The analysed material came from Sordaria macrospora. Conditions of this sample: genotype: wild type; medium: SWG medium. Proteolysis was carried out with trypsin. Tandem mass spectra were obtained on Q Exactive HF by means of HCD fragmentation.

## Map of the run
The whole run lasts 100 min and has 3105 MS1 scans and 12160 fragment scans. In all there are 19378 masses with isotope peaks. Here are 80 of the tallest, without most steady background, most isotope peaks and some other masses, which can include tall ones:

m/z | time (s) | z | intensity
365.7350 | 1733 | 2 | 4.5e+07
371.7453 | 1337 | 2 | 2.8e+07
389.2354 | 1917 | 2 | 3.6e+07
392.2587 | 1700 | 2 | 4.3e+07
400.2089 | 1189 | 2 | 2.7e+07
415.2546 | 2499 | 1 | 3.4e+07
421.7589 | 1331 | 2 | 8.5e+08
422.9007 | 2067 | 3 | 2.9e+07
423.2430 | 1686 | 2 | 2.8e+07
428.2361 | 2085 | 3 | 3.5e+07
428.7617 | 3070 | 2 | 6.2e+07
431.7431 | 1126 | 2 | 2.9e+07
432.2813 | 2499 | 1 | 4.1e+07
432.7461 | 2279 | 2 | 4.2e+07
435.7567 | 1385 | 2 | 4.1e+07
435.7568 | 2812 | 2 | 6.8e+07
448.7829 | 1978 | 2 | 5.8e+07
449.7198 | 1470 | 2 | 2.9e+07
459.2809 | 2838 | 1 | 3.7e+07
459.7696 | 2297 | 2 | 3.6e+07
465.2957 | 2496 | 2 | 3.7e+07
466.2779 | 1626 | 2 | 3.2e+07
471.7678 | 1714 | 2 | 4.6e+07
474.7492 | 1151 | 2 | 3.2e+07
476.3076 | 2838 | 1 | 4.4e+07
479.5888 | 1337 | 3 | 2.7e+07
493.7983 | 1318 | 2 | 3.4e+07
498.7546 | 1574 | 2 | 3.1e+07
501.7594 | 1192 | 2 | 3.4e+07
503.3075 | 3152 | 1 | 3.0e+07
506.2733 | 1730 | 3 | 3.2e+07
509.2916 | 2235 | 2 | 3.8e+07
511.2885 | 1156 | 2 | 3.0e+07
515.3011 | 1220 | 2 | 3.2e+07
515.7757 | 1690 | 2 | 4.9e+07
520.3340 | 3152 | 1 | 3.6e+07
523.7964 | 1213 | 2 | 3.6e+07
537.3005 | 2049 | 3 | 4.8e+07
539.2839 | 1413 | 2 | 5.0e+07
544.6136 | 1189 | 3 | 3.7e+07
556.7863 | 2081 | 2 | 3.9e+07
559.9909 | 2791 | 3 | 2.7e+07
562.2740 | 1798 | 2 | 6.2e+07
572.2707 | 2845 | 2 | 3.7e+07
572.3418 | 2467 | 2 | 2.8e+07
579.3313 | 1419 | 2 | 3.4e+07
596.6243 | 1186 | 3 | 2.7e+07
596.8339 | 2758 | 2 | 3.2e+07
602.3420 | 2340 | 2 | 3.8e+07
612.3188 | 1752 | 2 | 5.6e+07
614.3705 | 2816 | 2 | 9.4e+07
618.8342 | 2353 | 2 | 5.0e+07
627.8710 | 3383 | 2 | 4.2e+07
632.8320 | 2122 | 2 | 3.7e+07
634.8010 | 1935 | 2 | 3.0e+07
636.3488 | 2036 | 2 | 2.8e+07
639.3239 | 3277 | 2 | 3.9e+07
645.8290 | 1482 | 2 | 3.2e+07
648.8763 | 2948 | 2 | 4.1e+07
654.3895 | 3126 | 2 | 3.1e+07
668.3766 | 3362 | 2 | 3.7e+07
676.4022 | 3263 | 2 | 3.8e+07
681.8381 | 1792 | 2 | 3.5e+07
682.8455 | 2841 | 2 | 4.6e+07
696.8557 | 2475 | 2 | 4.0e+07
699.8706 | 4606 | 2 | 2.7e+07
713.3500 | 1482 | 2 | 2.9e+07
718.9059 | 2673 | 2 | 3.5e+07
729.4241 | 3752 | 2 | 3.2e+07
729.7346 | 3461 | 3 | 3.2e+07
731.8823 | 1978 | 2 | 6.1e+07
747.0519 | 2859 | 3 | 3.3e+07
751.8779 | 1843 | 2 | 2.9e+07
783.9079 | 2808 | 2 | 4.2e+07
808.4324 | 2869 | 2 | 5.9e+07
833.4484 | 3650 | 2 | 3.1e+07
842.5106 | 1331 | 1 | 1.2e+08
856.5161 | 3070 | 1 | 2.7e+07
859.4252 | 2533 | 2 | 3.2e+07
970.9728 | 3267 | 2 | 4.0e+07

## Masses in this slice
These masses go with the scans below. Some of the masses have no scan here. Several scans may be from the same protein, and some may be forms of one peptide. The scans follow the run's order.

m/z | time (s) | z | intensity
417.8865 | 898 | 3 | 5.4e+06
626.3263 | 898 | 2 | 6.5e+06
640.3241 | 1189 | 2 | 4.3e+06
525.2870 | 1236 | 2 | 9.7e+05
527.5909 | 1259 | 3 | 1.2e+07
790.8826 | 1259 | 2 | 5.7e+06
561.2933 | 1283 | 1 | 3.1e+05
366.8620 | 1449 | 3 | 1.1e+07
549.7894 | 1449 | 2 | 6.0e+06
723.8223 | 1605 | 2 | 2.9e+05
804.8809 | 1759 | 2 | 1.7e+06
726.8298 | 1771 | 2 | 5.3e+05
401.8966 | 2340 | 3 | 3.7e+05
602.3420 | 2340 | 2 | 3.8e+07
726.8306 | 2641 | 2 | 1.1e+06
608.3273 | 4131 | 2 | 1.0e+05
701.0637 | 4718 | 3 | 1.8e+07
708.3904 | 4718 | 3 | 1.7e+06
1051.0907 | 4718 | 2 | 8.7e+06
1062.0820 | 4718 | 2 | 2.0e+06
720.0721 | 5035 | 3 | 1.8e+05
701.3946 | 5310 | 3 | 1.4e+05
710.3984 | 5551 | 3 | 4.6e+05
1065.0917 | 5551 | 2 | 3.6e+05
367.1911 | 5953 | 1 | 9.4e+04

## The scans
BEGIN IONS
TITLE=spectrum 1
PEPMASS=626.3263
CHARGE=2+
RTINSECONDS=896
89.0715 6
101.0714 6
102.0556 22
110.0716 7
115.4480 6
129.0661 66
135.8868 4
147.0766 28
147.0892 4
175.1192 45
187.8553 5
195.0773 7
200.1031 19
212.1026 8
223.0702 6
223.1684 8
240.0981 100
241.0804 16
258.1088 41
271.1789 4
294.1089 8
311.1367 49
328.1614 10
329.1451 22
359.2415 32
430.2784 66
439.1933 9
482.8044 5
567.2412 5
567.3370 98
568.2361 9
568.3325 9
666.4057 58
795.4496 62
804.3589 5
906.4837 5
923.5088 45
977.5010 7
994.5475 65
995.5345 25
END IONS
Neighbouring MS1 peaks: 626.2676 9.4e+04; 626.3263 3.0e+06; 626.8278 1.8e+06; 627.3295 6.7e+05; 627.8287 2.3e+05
Peaks accounted for: y1 +R 175.1192 | y3 +AI 359.2415 | y4 +A 430.2784 | y5 +H 567.3370 | y6 +V 666.4057 | y7 +E 795.4496 | y8 +Q 923.5088 | y9 +A 994.5475 | b2 +EQ 258.1088 | b3 +A 329.1451 | y2-17 271.1789 | y8-17 906.4837 | b2-18 240.0981 | b2-17 241.0804 | b3-18 311.1367 | b4-18 439.1933 | b5-18 568.2361 | b7-18 804.3589 | a1 102.0556 | internal-QA 200.1031 | internal-QAQ 328.1614 | immonium Q 101.0714 | immonium H 110.0716
Top candidate: EQAQEVHAAIR
Assignment confidence: almost certain, 99%
From: Triosephosphate isomerase (SMACR_02004, A0A8S8ZJU5)

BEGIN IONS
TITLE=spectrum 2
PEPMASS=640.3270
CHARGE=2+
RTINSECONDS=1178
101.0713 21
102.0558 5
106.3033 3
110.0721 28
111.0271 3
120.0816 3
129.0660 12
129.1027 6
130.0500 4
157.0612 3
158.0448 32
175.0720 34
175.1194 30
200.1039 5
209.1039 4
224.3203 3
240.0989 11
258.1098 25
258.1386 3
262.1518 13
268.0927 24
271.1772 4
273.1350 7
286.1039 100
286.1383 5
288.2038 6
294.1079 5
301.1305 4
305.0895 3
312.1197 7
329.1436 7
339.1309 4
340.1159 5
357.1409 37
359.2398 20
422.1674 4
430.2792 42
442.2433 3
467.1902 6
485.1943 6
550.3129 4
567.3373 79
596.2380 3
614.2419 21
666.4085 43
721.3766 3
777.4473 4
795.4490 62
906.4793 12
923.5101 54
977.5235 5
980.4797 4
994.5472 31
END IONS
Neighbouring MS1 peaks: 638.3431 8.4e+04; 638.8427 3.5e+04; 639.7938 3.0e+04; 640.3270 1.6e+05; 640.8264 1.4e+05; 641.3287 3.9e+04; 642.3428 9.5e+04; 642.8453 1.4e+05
Compared with scan 1, the neutral mass is about 28.00 Da heavier. Recurring here: scan 1's y1, y3, y4, y5, y6, y7, y8 and y9. Moved by the same mass: that scan's b2 to 286.1039, b3 to 357.1409.
Peaks accounted for: y1 +R 175.1194 | y2 +I 288.2038 | y3 +A 359.2398 | y4 +A 430.2792 | y5 +H 567.3373 | y6 +V 666.4085 | y7 +E 795.4490 | y8 +Q 923.5101 | y9 +A 994.5472 | b1 +[+27.9949]-E 158.0448 | b2 +Q 286.1039 | b3 +A 357.1409 | b4 +Q 485.1943 | b5 +E 614.2419 | y2-17 271.1772 | y5-17 550.3129 | y7-18 777.4473 | y8-17 906.4793 | y9-17 977.5235 | b2-18 268.0927 | b3-18 339.1309 | b3-17 340.1159 | b4-18 467.1902 | b5-18 596.2380 | a1 130.0500 | a2 258.1098 | a3 329.1436 | internal-QA 200.1039 | internal-HA 209.1039 | immonium Q 101.0713 | immonium E 102.0558 | immonium H 110.0721
Top candidate: [+27.9949]-EQAQEVHAAIR
Assignment confidence: highly likely, 90%
From: Triosephosphate isomerase (SMACR_02004, A0A8S8ZJU5)

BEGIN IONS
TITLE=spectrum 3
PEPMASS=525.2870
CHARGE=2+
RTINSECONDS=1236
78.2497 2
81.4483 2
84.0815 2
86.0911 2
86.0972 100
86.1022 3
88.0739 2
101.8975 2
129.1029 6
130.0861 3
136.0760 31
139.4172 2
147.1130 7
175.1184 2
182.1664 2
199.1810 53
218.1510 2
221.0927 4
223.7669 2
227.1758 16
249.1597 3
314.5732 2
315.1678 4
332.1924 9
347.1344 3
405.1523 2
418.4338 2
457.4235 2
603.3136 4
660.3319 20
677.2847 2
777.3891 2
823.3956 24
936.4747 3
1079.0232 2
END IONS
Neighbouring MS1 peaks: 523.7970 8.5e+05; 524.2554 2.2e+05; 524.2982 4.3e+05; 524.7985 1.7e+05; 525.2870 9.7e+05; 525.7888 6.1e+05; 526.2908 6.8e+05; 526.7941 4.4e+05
Peaks accounted for: y1 +K 147.1130 | y2 +A 218.1510 | y3 +N 332.1924 | y6 +GS[+27.9949]V 603.3136 | y7 +G 660.3319 | y8 +Y 823.3956 | y9 +L 936.4747 | b2 +IL 227.1758 | y1-18 129.1029 | y1-17 130.0861 | y3-17 315.1678 | a2 199.1810 | internal-YG 221.0927 | immonium K-17 84.0815 | immonium L/I 86.0972 | immonium Y 136.0760
Top candidate: ILYGGS[+27.9949]VNAK
Assignment confidence: highly likely, 85%
From: Triosephosphate isomerase (SMACR_02004, A0A8S8ZJU5)

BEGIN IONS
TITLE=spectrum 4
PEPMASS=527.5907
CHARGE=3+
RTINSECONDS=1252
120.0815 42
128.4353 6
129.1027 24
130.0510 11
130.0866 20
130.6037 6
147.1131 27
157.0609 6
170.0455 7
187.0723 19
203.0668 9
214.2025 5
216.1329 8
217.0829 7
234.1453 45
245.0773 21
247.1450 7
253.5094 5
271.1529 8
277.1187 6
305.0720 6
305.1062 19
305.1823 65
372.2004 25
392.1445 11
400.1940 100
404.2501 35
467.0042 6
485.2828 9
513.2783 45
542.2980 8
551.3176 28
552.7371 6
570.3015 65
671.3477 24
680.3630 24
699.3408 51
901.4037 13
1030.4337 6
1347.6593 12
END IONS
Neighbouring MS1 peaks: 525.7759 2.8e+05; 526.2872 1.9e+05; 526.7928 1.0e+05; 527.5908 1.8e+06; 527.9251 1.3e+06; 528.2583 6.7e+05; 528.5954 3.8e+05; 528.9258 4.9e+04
Peaks accounted for: y1 +K 147.1131 | y2 +S 234.1453 | y3 +A 305.1823 | y4 +V 404.2501 | y5 +F 551.3176 | y6 +E 680.3630 | b2 +RN 271.1529 | b3 +E 400.1940 | b4 +L 513.2783 | b5 +G 570.3015 | b6 +E 699.3408 | b8 +SD 901.4037 | b9 +E 1030.4337 | y1-18 129.1027 | y1-17 130.0866 | y2-18 216.1329 | a3 372.2004 | a4 485.2828 | a6 671.3477 | internal-GE 187.0723 | internal-SD 203.0668 | internal-ES 217.0829 | internal-DE 245.0773 | internal-FV 247.1450 | internal-EF 277.1187 | internal-DEF 392.1445 | immonium F 120.0815
Top candidate: RNELGESDEFVASK
Assignment confidence: almost certain, 99%
From: Triosephosphate isomerase (SMACR_02004, A0A8S8ZJU5)

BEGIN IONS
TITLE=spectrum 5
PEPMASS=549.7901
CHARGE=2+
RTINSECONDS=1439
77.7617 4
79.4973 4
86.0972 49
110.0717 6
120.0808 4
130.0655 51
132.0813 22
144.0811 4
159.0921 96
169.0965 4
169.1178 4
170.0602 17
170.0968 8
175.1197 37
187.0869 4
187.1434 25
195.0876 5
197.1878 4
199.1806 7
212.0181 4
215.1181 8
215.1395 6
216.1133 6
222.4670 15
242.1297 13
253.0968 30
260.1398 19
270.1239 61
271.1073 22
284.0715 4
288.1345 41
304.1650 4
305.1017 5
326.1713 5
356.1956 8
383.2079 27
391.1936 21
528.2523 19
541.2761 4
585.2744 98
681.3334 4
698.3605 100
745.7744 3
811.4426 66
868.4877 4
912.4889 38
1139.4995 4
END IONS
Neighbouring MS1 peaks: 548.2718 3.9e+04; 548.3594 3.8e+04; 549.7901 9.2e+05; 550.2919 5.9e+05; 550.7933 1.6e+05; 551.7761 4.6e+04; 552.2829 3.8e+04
Peaks accounted for: y1 +R 175.1197 | y2 +E 304.1650 | y3 +S 391.1936 | y4 +H 528.2523 | y5 +G 585.2744 | y6 +L 698.3605 | y7 +I 811.4426 | y8 +T 912.4889 | b2 +WT 288.1345 | y6-17 681.3334 | b2-18 270.1239 | b3-18 383.2079 | a2 260.1398 | prec-17(2+) 541.2761 | internal-TI-28 187.1434 | internal-GH 195.0876 | internal-TI 215.1395 | immonium L/I 86.0972 | immonium H 110.0717 | immonium W 159.0921
Top candidate: WTILGHSER
Assignment confidence: almost certain, 99%
From: Triosephosphate isomerase (SMACR_02004, A0A8S8ZJU5)

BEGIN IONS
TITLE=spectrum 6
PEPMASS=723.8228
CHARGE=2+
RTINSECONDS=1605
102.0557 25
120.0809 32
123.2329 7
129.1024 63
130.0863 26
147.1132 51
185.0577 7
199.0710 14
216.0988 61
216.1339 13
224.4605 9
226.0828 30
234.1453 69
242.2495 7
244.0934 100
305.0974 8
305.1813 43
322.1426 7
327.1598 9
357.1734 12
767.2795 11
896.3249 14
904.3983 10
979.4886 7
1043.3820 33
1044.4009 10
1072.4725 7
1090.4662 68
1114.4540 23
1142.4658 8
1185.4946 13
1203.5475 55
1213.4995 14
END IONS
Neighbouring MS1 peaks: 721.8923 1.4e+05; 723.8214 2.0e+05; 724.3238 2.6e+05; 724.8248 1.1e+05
Relative to scan 4, the neutral mass is about 134.12 Da lighter. Recurring here: scan 4's y1, y2 and y3. Shifted by that mass: scan 4's b8 to 767.2795 (b7 here), b9 to 896.3249 (b8 here).
Peaks accounted for: y1 +K 147.1132 | y2 +S 234.1453 | y3 +A 305.1813 | y8 904.3983 | y10 +GE 1090.4662 | y11 +L 1203.5475 | b2 +NE 244.0934 | b3 +L 357.1734 | b7 767.2795 | b8 +E 896.3249 | b9 +F 1043.3820 | b10 +V 1142.4658 | b11 +A 1213.4995 | y1-18 129.1024 | y1-17 130.0863 | y2-18 216.1339 | y10-18 1072.4725 | b2-18 226.0828 | a2 216.0988 | immonium E 102.0557 | immonium F 120.0809
Top candidate: NELGESDEFVASK plus a sodium ion in place of a proton (+21.982 Da), site not determined
Assignment confidence: highly likely, 90%
From: Triosephosphate isomerase (SMACR_02004, A0A8S8ZJU5)

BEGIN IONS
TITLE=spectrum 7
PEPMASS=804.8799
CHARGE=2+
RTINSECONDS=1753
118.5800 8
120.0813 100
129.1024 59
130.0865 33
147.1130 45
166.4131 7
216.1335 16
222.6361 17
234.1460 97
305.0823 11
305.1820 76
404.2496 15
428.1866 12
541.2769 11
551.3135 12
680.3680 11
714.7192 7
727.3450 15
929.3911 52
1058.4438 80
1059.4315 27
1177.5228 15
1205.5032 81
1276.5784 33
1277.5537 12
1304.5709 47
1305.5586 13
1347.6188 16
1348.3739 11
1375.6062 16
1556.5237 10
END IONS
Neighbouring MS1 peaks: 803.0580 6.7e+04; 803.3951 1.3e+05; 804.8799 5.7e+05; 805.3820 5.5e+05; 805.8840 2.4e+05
Against scan 4, the neutral mass is about 27.99 Da heavier. Recurring here: scan 4's y1, y2, y3, y4, y5 and y6. Moved by the same mass: that scan's b3 to 428.1866, b4 to 541.2769, b6 to 727.3450, b8 to 929.3911, b9 to 1058.4438.
Peaks accounted for: y1 +K 147.1130 | y2 +S 234.1460 | y3 +A 305.1820 | y4 +V 404.2496 | y5 +F 551.3135 | y6 +E 680.3680 | b3 +[+27.9949]-RNE 428.1866 | b4 +L 541.2769 | b6 +GE 727.3450 | b8 +SD 929.3911 | b9 +E 1058.4438 | b10 +F 1205.5032 | b11 +V 1304.5709 | b12 +A 1375.6062 | y1-18 129.1024 | y1-17 130.0865 | y2-18 216.1335 | a11 1276.5784 | a12 1347.6188 | immonium F 120.0813
Top candidate: [+27.9949]-RNELGESDEFVASK
Assignment confidence: more likely than not, 65%
From: Triosephosphate isomerase (SMACR_02004, A0A8S8ZJU5), if the peptide is right

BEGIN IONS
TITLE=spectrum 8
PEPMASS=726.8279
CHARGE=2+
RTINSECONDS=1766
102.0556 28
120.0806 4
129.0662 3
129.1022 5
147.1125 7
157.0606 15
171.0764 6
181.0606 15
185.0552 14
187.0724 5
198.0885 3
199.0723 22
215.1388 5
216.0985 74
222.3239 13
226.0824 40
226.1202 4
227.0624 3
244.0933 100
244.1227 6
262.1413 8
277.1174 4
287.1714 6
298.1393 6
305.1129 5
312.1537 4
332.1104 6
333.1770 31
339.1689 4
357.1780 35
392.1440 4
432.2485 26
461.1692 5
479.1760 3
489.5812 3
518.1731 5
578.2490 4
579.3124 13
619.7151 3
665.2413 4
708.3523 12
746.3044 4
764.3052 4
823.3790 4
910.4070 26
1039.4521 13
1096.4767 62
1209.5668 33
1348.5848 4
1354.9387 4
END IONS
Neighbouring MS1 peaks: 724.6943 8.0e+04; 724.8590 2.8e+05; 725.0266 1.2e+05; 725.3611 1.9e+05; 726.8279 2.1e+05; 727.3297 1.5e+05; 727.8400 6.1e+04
Against scan 6, the neutral mass is about 6.01 Da heavier. Recurring here: that scan's b2, b3 and y1. Moved by the same mass: scan 6's y8 to 910.4070, y10 to 1096.4767, y11 to 1209.5668.
Peaks accounted for: y1 +K 147.1125 | y2 +S[+27.9949] 262.1413 | y3 +A 333.1770 | y4 +V 432.2485 | y5 +F 579.3124 | y6 +E 708.3523 | y7 +D 823.3790 | y8 +S 910.4070 | y9 +E 1039.4521 | y10 +G 1096.4767 | y11 +L 1209.5668 | b2 +NE 244.0933 | b3 +L 357.1780 | y1-18 129.1022 | b2-18 226.0824 | b2-17 227.0624 | b3-18 339.1689 | a2 216.0985 | internal-GE 187.0724 | internal-EF 277.1174 | internal-ESD 332.1104 | internal-DEF 392.1440 | internal-SDEF 479.1760 | immonium E 102.0556 | immonium F 120.0806
Top candidate: NELGESDEFVAS[+27.9949]K
Assignment confidence: highly likely, 90%
From: Triosephosphate isomerase (SMACR_02004, A0A8S8ZJU5)

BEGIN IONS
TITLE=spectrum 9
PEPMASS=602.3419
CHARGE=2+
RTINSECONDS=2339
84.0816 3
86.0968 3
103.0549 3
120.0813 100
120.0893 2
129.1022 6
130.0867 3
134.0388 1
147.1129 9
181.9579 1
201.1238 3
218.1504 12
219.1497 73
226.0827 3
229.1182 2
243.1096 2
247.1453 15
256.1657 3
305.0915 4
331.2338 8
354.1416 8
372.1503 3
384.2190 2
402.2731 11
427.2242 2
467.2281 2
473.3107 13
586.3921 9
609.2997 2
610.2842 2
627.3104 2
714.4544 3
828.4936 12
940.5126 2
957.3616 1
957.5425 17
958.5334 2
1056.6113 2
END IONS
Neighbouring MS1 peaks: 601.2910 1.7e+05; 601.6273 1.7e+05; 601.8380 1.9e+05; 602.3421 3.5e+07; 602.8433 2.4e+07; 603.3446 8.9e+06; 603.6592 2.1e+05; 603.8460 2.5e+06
Peaks accounted for: y1 +K 147.1129 | y2 +A 218.1504 | y3 +L 331.2338 | y4 +A 402.2731 | y5 +A 473.3107 | y6 +L 586.3921 | y7 +Q 714.4544 | y8 +N 828.4936 | y9 +E 957.5425 | y10 +V 1056.6113 | b2 +FV 247.1453 | y1-18 129.1022 | y1-17 130.0867 | y2-17 201.1238 | y9-17 940.5126 | a2 219.1497 | internal-VE 229.1182 | internal-NQ 243.1096 | internal-LAA 256.1657 | internal-ENQ-18 354.1416 | internal-ENQ 372.1503 | immonium K-17 84.0816 | immonium L/I 86.0968 | immonium F 120.0813
Top candidate: FVENQLAALAK
Assignment confidence: almost certain, 99%
From: Triosephosphate isomerase (SMACR_02004, A0A8S8ZJU5)

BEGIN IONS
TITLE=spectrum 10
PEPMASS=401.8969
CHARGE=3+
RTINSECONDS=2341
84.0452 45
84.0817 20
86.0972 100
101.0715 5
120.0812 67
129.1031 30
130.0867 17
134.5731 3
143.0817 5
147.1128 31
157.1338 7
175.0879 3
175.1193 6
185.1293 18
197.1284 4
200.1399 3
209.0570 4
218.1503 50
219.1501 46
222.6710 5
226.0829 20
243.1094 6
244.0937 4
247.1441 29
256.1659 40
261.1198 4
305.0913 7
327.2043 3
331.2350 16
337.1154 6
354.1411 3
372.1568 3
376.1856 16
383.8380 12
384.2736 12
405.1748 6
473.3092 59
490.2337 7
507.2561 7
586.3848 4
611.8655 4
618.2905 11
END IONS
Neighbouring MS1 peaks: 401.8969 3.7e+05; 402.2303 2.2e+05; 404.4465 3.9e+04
Same neutral mass as scan 9, in a different charge state and at about the same time. Shared peaks include that scan's b2, y1, y2, y3 and y5.
Peaks accounted for: y1 +K 147.1128 | y2 +A 218.1503 | y3 +L 331.2350 | y5 +AA 473.3092 | b2 +FV 247.1441 | b3 +E 376.1856 | b4 +N 490.2337 | b5 +Q 618.2905 | y1-18 129.1031 | y1-17 130.0867 | y2-18 200.1399 | a2 219.1501 | internal-AA 143.0817 | internal-LA-28 157.1338 | internal-LA 185.1293 | internal-EN-18 226.0829 | internal-NQ 243.1094 | internal-EN 244.0937 | internal-LAA 256.1659 | internal-AALA 327.2043 | immonium E-18 84.0452 | immonium K-17 84.0817 | immonium L/I 86.0972 | immonium Q 101.0715 | immonium F 120.0812
Top candidate: FVENQLAALAK
Assignment confidence: almost certain, 99%
From: Triosephosphate isomerase (SMACR_02004, A0A8S8ZJU5)

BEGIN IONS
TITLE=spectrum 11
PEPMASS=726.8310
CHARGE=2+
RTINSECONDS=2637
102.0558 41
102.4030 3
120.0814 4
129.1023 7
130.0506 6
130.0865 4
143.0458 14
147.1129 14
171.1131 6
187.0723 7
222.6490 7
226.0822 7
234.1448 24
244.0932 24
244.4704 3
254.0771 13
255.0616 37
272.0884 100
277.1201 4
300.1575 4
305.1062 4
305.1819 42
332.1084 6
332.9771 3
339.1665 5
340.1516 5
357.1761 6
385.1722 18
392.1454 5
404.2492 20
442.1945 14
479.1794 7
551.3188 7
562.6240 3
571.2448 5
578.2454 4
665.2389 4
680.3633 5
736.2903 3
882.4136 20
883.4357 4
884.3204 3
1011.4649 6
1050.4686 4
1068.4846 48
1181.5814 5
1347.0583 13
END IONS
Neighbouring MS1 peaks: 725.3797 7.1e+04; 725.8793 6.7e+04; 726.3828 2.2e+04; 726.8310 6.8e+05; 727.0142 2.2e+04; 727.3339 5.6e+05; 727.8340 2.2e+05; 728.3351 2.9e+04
Relative to scan 6, the neutral mass is about 6.02 Da heavier. Shared peaks include scan 6's y1, y2 and y3.
Peaks accounted for: y1 +K 147.1129 | y2 +S 234.1448 | y3 +A 305.1819 | y4 +V 404.2492 | y5 +F 551.3188 | y6 +E 680.3633 | y8 +SD 882.4136 | y9 +E 1011.4649 | y10 +G 1068.4846 | y11 +L 1181.5814 | b1 +[+27.9949]-N 143.0458 | b2 +E 272.0884 | b3 +L 385.1722 | b4 +G 442.1945 | y1-18 129.1023 | y1-17 130.0865 | y10-18 1050.4686 | b2-18 254.0771 | b2-17 255.0616 | b8-18 884.3204 | a2 244.0932 | a3 357.1761 | internal-LG 171.1131 | internal-GE 187.0723 | internal-EF 277.1201 | internal-ELG 300.1575 | internal-ESD 332.1084 | internal-DEF 392.1454 | internal-SDEF 479.1794 | immonium E 102.0558 | immonium F 120.0814
Top candidate: [+27.9949]-NELGESDEFVASK
Assignment confidence: highly likely, 85%
From: Triosephosphate isomerase (SMACR_02004, A0A8S8ZJU5)

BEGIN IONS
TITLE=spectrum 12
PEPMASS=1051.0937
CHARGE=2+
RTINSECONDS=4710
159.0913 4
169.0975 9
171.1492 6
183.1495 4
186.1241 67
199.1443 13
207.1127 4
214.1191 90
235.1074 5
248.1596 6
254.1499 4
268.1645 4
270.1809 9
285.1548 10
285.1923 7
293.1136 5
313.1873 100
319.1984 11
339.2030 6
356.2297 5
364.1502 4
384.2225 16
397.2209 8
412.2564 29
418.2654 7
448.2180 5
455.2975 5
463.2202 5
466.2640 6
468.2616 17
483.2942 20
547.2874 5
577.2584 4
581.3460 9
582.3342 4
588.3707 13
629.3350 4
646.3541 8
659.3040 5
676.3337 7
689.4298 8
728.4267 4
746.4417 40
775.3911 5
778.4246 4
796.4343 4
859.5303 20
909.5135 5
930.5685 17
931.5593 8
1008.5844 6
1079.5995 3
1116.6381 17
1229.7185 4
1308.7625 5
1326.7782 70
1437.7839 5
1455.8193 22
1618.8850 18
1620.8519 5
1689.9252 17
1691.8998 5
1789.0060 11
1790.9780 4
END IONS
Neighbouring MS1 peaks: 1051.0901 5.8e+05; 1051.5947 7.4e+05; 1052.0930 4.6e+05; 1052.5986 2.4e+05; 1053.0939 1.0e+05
Peaks accounted for: y2 +TK 248.1596 | y3 +A 319.1984 | y4 +V 418.2654 | y6 +GL 588.3707 | y7 +T 689.4298 | y8 +G 746.4417 | y9 +I 859.5303 | y10 +A 930.5685 | y11 +W 1116.6381 | y12 +I 1229.7185 | y13 +P 1326.7782 | y14 +E 1455.8193 | y14(2+) 728.4267 | y15 +Y 1618.8850 | y16 +A 1689.9252 | y17 +V 1789.0060 | b2 +NV 214.1191 | b3 +V 313.1873 | b4 +V 412.2564 | b5 +A 483.2942 | b6 +Y 646.3541 | b7 +E 775.3911 | y13-18 1308.7625 | b5-17 466.2640 | b6-17 629.3350 | a2 186.1241 | a3 285.1923 | a5 455.2975 | internal-VV-28 171.1492 | internal-VV 199.1443 | internal-AY-28 207.1127 | internal-AY 235.1074 | internal-VVA 270.1809 | internal-YE 293.1136 | internal-AYE 364.1502 | internal-PIW 397.2209 | internal-VAYE 463.2202 | internal-PIWA 468.2616 | internal-PIWAI 581.3460 | immonium W 159.0913
Top candidate: NVVVAYEPIWAIGTGLVATK
Assignment confidence: almost certain, 99%
From: Triosephosphate isomerase (SMACR_02004, A0A8S8ZJU5)

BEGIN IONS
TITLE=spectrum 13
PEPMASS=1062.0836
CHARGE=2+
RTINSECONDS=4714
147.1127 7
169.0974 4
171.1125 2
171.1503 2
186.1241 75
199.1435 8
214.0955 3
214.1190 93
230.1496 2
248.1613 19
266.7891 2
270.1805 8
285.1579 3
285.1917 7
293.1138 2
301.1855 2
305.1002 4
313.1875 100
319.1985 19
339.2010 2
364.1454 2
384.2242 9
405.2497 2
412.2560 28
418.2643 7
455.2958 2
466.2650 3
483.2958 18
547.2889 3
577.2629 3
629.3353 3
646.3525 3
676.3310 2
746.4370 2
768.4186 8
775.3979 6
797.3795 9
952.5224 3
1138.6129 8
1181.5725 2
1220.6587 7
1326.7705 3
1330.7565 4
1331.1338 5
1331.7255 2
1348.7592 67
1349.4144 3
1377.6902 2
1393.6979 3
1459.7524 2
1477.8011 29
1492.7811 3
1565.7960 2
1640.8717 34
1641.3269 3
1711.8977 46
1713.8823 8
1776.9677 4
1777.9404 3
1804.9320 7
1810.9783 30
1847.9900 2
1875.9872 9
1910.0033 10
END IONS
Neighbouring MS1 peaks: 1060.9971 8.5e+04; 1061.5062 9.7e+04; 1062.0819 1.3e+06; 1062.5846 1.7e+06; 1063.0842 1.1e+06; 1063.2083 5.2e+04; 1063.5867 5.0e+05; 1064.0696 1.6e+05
Compared with scan 12, the neutral mass is about 21.98 Da heavier. Recurring here: scan 12's b4, b5, b6, y2, y3, y4, y8 and y13. Shifted by that mass: that scan's b7 to 797.3795, y14 to 1477.8011, y15 to 1640.8717, y16 to 1711.8977, y17 to 1810.9783.
Peaks accounted for: y1 +K 147.1127 | y2 +T 248.1613 | y3 +A 319.1985 | y4 +V 418.2643 | y8 746.4370 | y13 1326.7705 | y14 +E[+21.9819] 1477.8011 | y15 +Y 1640.8717 | y16 +A 1711.8977 | y17 +V 1810.9783 | y18 +V 1910.0033 | b2 +NV 214.1190 | b3 +V 313.1875 | b4 +V 412.2560 | b5 +A 483.2958 | b6 +Y 646.3525 | b7 +E[+21.9819] 797.3795 | b17 1804.9320 | b18 +A 1875.9872 | y2-18 230.1496 | y3-18 301.1855 | b5-17 466.2650 | b6-17 629.3353 | a2 186.1241 | a3 285.1917 | a5 455.2958 | a17 1776.9677 | a18 1847.9900 | internal-VA 171.1125 | internal-VV-28 171.1503 | internal-VV 199.1435 | internal-VVA 270.1805
Top candidate: NVVVAYEPIWAIGTGLVATK + a sodium ion in place of a proton (+21.982 Da) (site open)
Assignment confidence: highly likely, 90%
From: Triosephosphate isomerase (SMACR_02004, A0A8S8ZJU5)

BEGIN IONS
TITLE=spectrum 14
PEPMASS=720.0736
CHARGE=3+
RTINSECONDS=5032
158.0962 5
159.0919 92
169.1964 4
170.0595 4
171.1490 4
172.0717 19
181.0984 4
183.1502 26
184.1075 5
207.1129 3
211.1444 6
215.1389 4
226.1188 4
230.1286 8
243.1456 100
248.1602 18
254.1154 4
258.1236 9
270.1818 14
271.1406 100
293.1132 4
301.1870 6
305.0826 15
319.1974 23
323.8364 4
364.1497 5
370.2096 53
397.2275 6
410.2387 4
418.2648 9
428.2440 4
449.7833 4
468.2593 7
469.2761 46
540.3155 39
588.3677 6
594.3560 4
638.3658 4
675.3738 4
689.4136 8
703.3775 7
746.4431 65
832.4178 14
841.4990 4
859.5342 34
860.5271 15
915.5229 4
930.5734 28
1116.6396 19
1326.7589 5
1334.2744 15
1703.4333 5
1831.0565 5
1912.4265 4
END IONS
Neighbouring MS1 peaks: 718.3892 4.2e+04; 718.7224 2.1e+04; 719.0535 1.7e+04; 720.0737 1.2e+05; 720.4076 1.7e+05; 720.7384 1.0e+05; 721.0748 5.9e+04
Relative to scan 12, this peptide measures about 57.03 Da heavier. Recurring here: scan 12's y4, y6, y7, y8, y9, y10, y11 and y13. Shifted by that mass: scan 12's b2 to 271.1406, b3 to 370.2096, b4 to 469.2761, b5 to 540.3155, b6 to 703.3775.
Peaks accounted for: y2 +TK 248.1602 | y3 +A 319.1974 | y4 +V 418.2648 | y6 +GL 588.3677 | y7 +T 689.4136 | y8 +G 746.4431 | y9 +I 859.5342 | y10 +A 930.5734 | y11 +W 1116.6396 | y13 +PI 1326.7589 | b1 +[+57.0215]-N 172.0717 | b2 +V 271.1406 | b3 +V 370.2096 | b4 +V 469.2761 | b5 +A 540.3155 | b6 +Y 703.3775 | b7 +E 832.4178 | y3-18 301.1870 | b2-17 254.1154 | a2 243.1456 | internal-PI-28 183.1502 | internal-PI 211.1444 | internal-WA-28 230.1286 | internal-WA 258.1236 | internal-VVA 270.1818 | internal-YE 293.1132 | internal-AYE 364.1497 | internal-PIWA 468.2593 | internal-PIWAIG 638.3658 | immonium W 159.0919
Top candidate: [+57.0215]-NVVVAYEPIWAIGTGLVATK
Assignment confidence: highly likely, 90%
From: Triosephosphate isomerase (SMACR_02004, A0A8S8ZJU5)

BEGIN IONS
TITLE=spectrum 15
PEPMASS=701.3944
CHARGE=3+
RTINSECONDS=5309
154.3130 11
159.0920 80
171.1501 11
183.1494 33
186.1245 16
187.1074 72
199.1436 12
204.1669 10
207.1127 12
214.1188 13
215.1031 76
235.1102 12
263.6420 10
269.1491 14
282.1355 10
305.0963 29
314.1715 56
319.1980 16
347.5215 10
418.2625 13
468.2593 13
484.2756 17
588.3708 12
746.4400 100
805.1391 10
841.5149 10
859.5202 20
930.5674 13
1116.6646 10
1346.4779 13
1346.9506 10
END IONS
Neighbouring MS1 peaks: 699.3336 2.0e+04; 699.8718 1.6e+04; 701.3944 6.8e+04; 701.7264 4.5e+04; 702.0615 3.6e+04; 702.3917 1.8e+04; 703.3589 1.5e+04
Compared with scan 12, this peptide measures about 0.99 Da heavier. The peaks in common include scan 12's y3, y4, y6, y8, y9 and y10. Moved by the same mass: that scan's b2 to 215.1031, b3 to 314.1715, b5 to 484.2756.
Peaks accounted for: y3 +ATK 319.1980 | y4 +V 418.2625 | y6 +GL 588.3708 | y8 +GT 746.4400 | y9 +I 859.5202 | y10 +A 930.5674 | b2 +N[+0.9840]V 215.1031 | b3 +V 314.1715 | b5 +VA 484.2756 | y9-18 841.5149 | a2 187.1074 | internal-VV-28 171.1501 | internal-VV 199.1436 | internal-PIWA 468.2593 | immonium W 159.0920
Top candidate: N[+0.9840]VVVAYEPIWAIGTGLVATK
Assignment confidence: highly likely, 85%
From: Triosephosphate isomerase (SMACR_02004, A0A8S8ZJU5)

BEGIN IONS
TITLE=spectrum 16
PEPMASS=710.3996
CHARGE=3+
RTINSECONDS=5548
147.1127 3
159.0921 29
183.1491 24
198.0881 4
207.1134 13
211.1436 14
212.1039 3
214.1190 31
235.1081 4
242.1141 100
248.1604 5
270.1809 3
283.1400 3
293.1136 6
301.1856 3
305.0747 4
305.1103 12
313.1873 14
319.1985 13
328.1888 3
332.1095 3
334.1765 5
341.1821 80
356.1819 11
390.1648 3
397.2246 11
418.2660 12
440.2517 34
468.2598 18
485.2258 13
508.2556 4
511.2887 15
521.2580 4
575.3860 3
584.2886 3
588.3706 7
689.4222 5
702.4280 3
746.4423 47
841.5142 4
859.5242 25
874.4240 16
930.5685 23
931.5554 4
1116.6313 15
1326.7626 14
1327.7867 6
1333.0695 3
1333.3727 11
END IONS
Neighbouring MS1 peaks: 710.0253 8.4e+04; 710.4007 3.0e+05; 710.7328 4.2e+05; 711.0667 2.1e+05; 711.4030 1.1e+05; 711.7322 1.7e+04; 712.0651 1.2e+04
Against scan 12, the neutral mass is about 28.00 Da heavier. Shared peaks include that scan's y4, y6, y7, y8, y9, y10, y11 and y13. Moved by the same mass: scan 12's b3 to 341.1821, b4 to 440.2517, b5 to 511.2887.
Peaks accounted for: y1 +K 147.1127 | y2 +T 248.1604 | y3 +A 319.1985 | y4 +V 418.2660 | y6 +GL 588.3706 | y7 +T 689.4222 | y8 +G 746.4423 | y9 +I 859.5242 | y10 +A 930.5685 | y11 +W 1116.6313 | y13 +PI 1326.7626 | b2 +[+27.9949]-NV 242.1141 | b3 +V 341.1821 | b4 +V 440.2517 | b5 +A 511.2887 | y3-18 301.1856 | y9-18 841.5142 | a2 214.1190 | a3 313.1873 | internal-PI-28 183.1491 | internal-AY-28 207.1134 | internal-PI 211.1436 | internal-AY 235.1081 | internal-VVA 270.1809 | internal-YE 293.1136 | internal-VAY 334.1765 | internal-YEP 390.1648 | internal-PIW 397.2246 | internal-PIWA 468.2598 | immonium W 159.0921
Top candidate: [+27.9949]-NVVVAYEPIWAIGTGLVATK
Assignment confidence: highly likely, 90%
From: Triosephosphate isomerase (SMACR_02004, A0A8S8ZJU5)

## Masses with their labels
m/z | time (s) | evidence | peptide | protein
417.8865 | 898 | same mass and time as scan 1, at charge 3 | EQAQEVHAAIR | Triosephosphate isomerase (A0A8S8ZJU5)
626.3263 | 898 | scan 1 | EQAQEVHAAIR | Triosephosphate isomerase (A0A8S8ZJU5)
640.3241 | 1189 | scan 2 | [+27.9949]-EQAQEVHAAIR | Triosephosphate isomerase (A0A8S8ZJU5)
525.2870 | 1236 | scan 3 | ILYGGS[+27.9949]VNAK | Triosephosphate isomerase (A0A8S8ZJU5)
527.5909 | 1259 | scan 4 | RNELGESDEFVASK | Triosephosphate isomerase (A0A8S8ZJU5)
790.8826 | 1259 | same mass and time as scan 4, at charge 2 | RNELGESDEFVASK | Triosephosphate isomerase (A0A8S8ZJU5)
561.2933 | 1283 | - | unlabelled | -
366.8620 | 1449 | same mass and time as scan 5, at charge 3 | WTILGHSER | Triosephosphate isomerase (A0A8S8ZJU5)
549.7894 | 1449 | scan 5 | WTILGHSER | Triosephosphate isomerase (A0A8S8ZJU5)
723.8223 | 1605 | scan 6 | NELGESDEFVASK, carrying a sodium ion in place of a proton (+21.982 Da) at an undetermined site | Triosephosphate isomerase (A0A8S8ZJU5)
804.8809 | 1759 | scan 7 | [+27.9949]-RNELGESDEFVASK (uncertain) | Triosephosphate isomerase (A0A8S8ZJU5), if the peptide is right
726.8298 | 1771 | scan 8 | NELGESDEFVAS[+27.9949]K | Triosephosphate isomerase (A0A8S8ZJU5)
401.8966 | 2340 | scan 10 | FVENQLAALAK | Triosephosphate isomerase (A0A8S8ZJU5)
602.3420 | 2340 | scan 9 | FVENQLAALAK | Triosephosphate isomerase (A0A8S8ZJU5)
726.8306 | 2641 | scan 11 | [+27.9949]-NELGESDEFVASK | Triosephosphate isomerase (A0A8S8ZJU5)
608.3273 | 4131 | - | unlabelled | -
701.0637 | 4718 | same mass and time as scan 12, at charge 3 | NVVVAYEPIWAIGTGLVATK | Triosephosphate isomerase (A0A8S8ZJU5)
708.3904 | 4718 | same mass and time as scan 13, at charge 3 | NVVVAYEPIWAIGTGLVATK and a sodium ion in place of a proton (+21.982 Da), position not fixed by the fragments | Triosephosphate isomerase (A0A8S8ZJU5)
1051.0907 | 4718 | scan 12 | NVVVAYEPIWAIGTGLVATK | Triosephosphate isomerase (A0A8S8ZJU5)
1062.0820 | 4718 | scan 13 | NVVVAYEPIWAIGTGLVATK, carrying a sodium ion in place of a proton (+21.982 Da) at an undetermined site | Triosephosphate isomerase (A0A8S8ZJU5)
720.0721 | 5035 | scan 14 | [+57.0215]-NVVVAYEPIWAIGTGLVATK | Triosephosphate isomerase (A0A8S8ZJU5)
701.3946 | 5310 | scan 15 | N[+0.9840]VVVAYEPIWAIGTGLVATK | Triosephosphate isomerase (A0A8S8ZJU5)
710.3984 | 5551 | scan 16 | [+27.9949]-NVVVAYEPIWAIGTGLVATK | Triosephosphate isomerase (A0A8S8ZJU5)
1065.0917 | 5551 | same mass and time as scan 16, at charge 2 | [+27.9949]-NVVVAYEPIWAIGTGLVATK | Triosephosphate isomerase (A0A8S8ZJU5)
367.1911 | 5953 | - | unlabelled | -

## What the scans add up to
- Scans 1, 2, 3, 4, 5, 6, 8, 9, 10, 11, 12, 13, 14, 15 and 16: 7 peptides of Triosephosphate isomerase (SMACR_02004, A0A8S8ZJU5). These scans cover residues 90-112, 142-152, 161-191 and 208-217 of its 250 residues. Scan 7 may belong here too.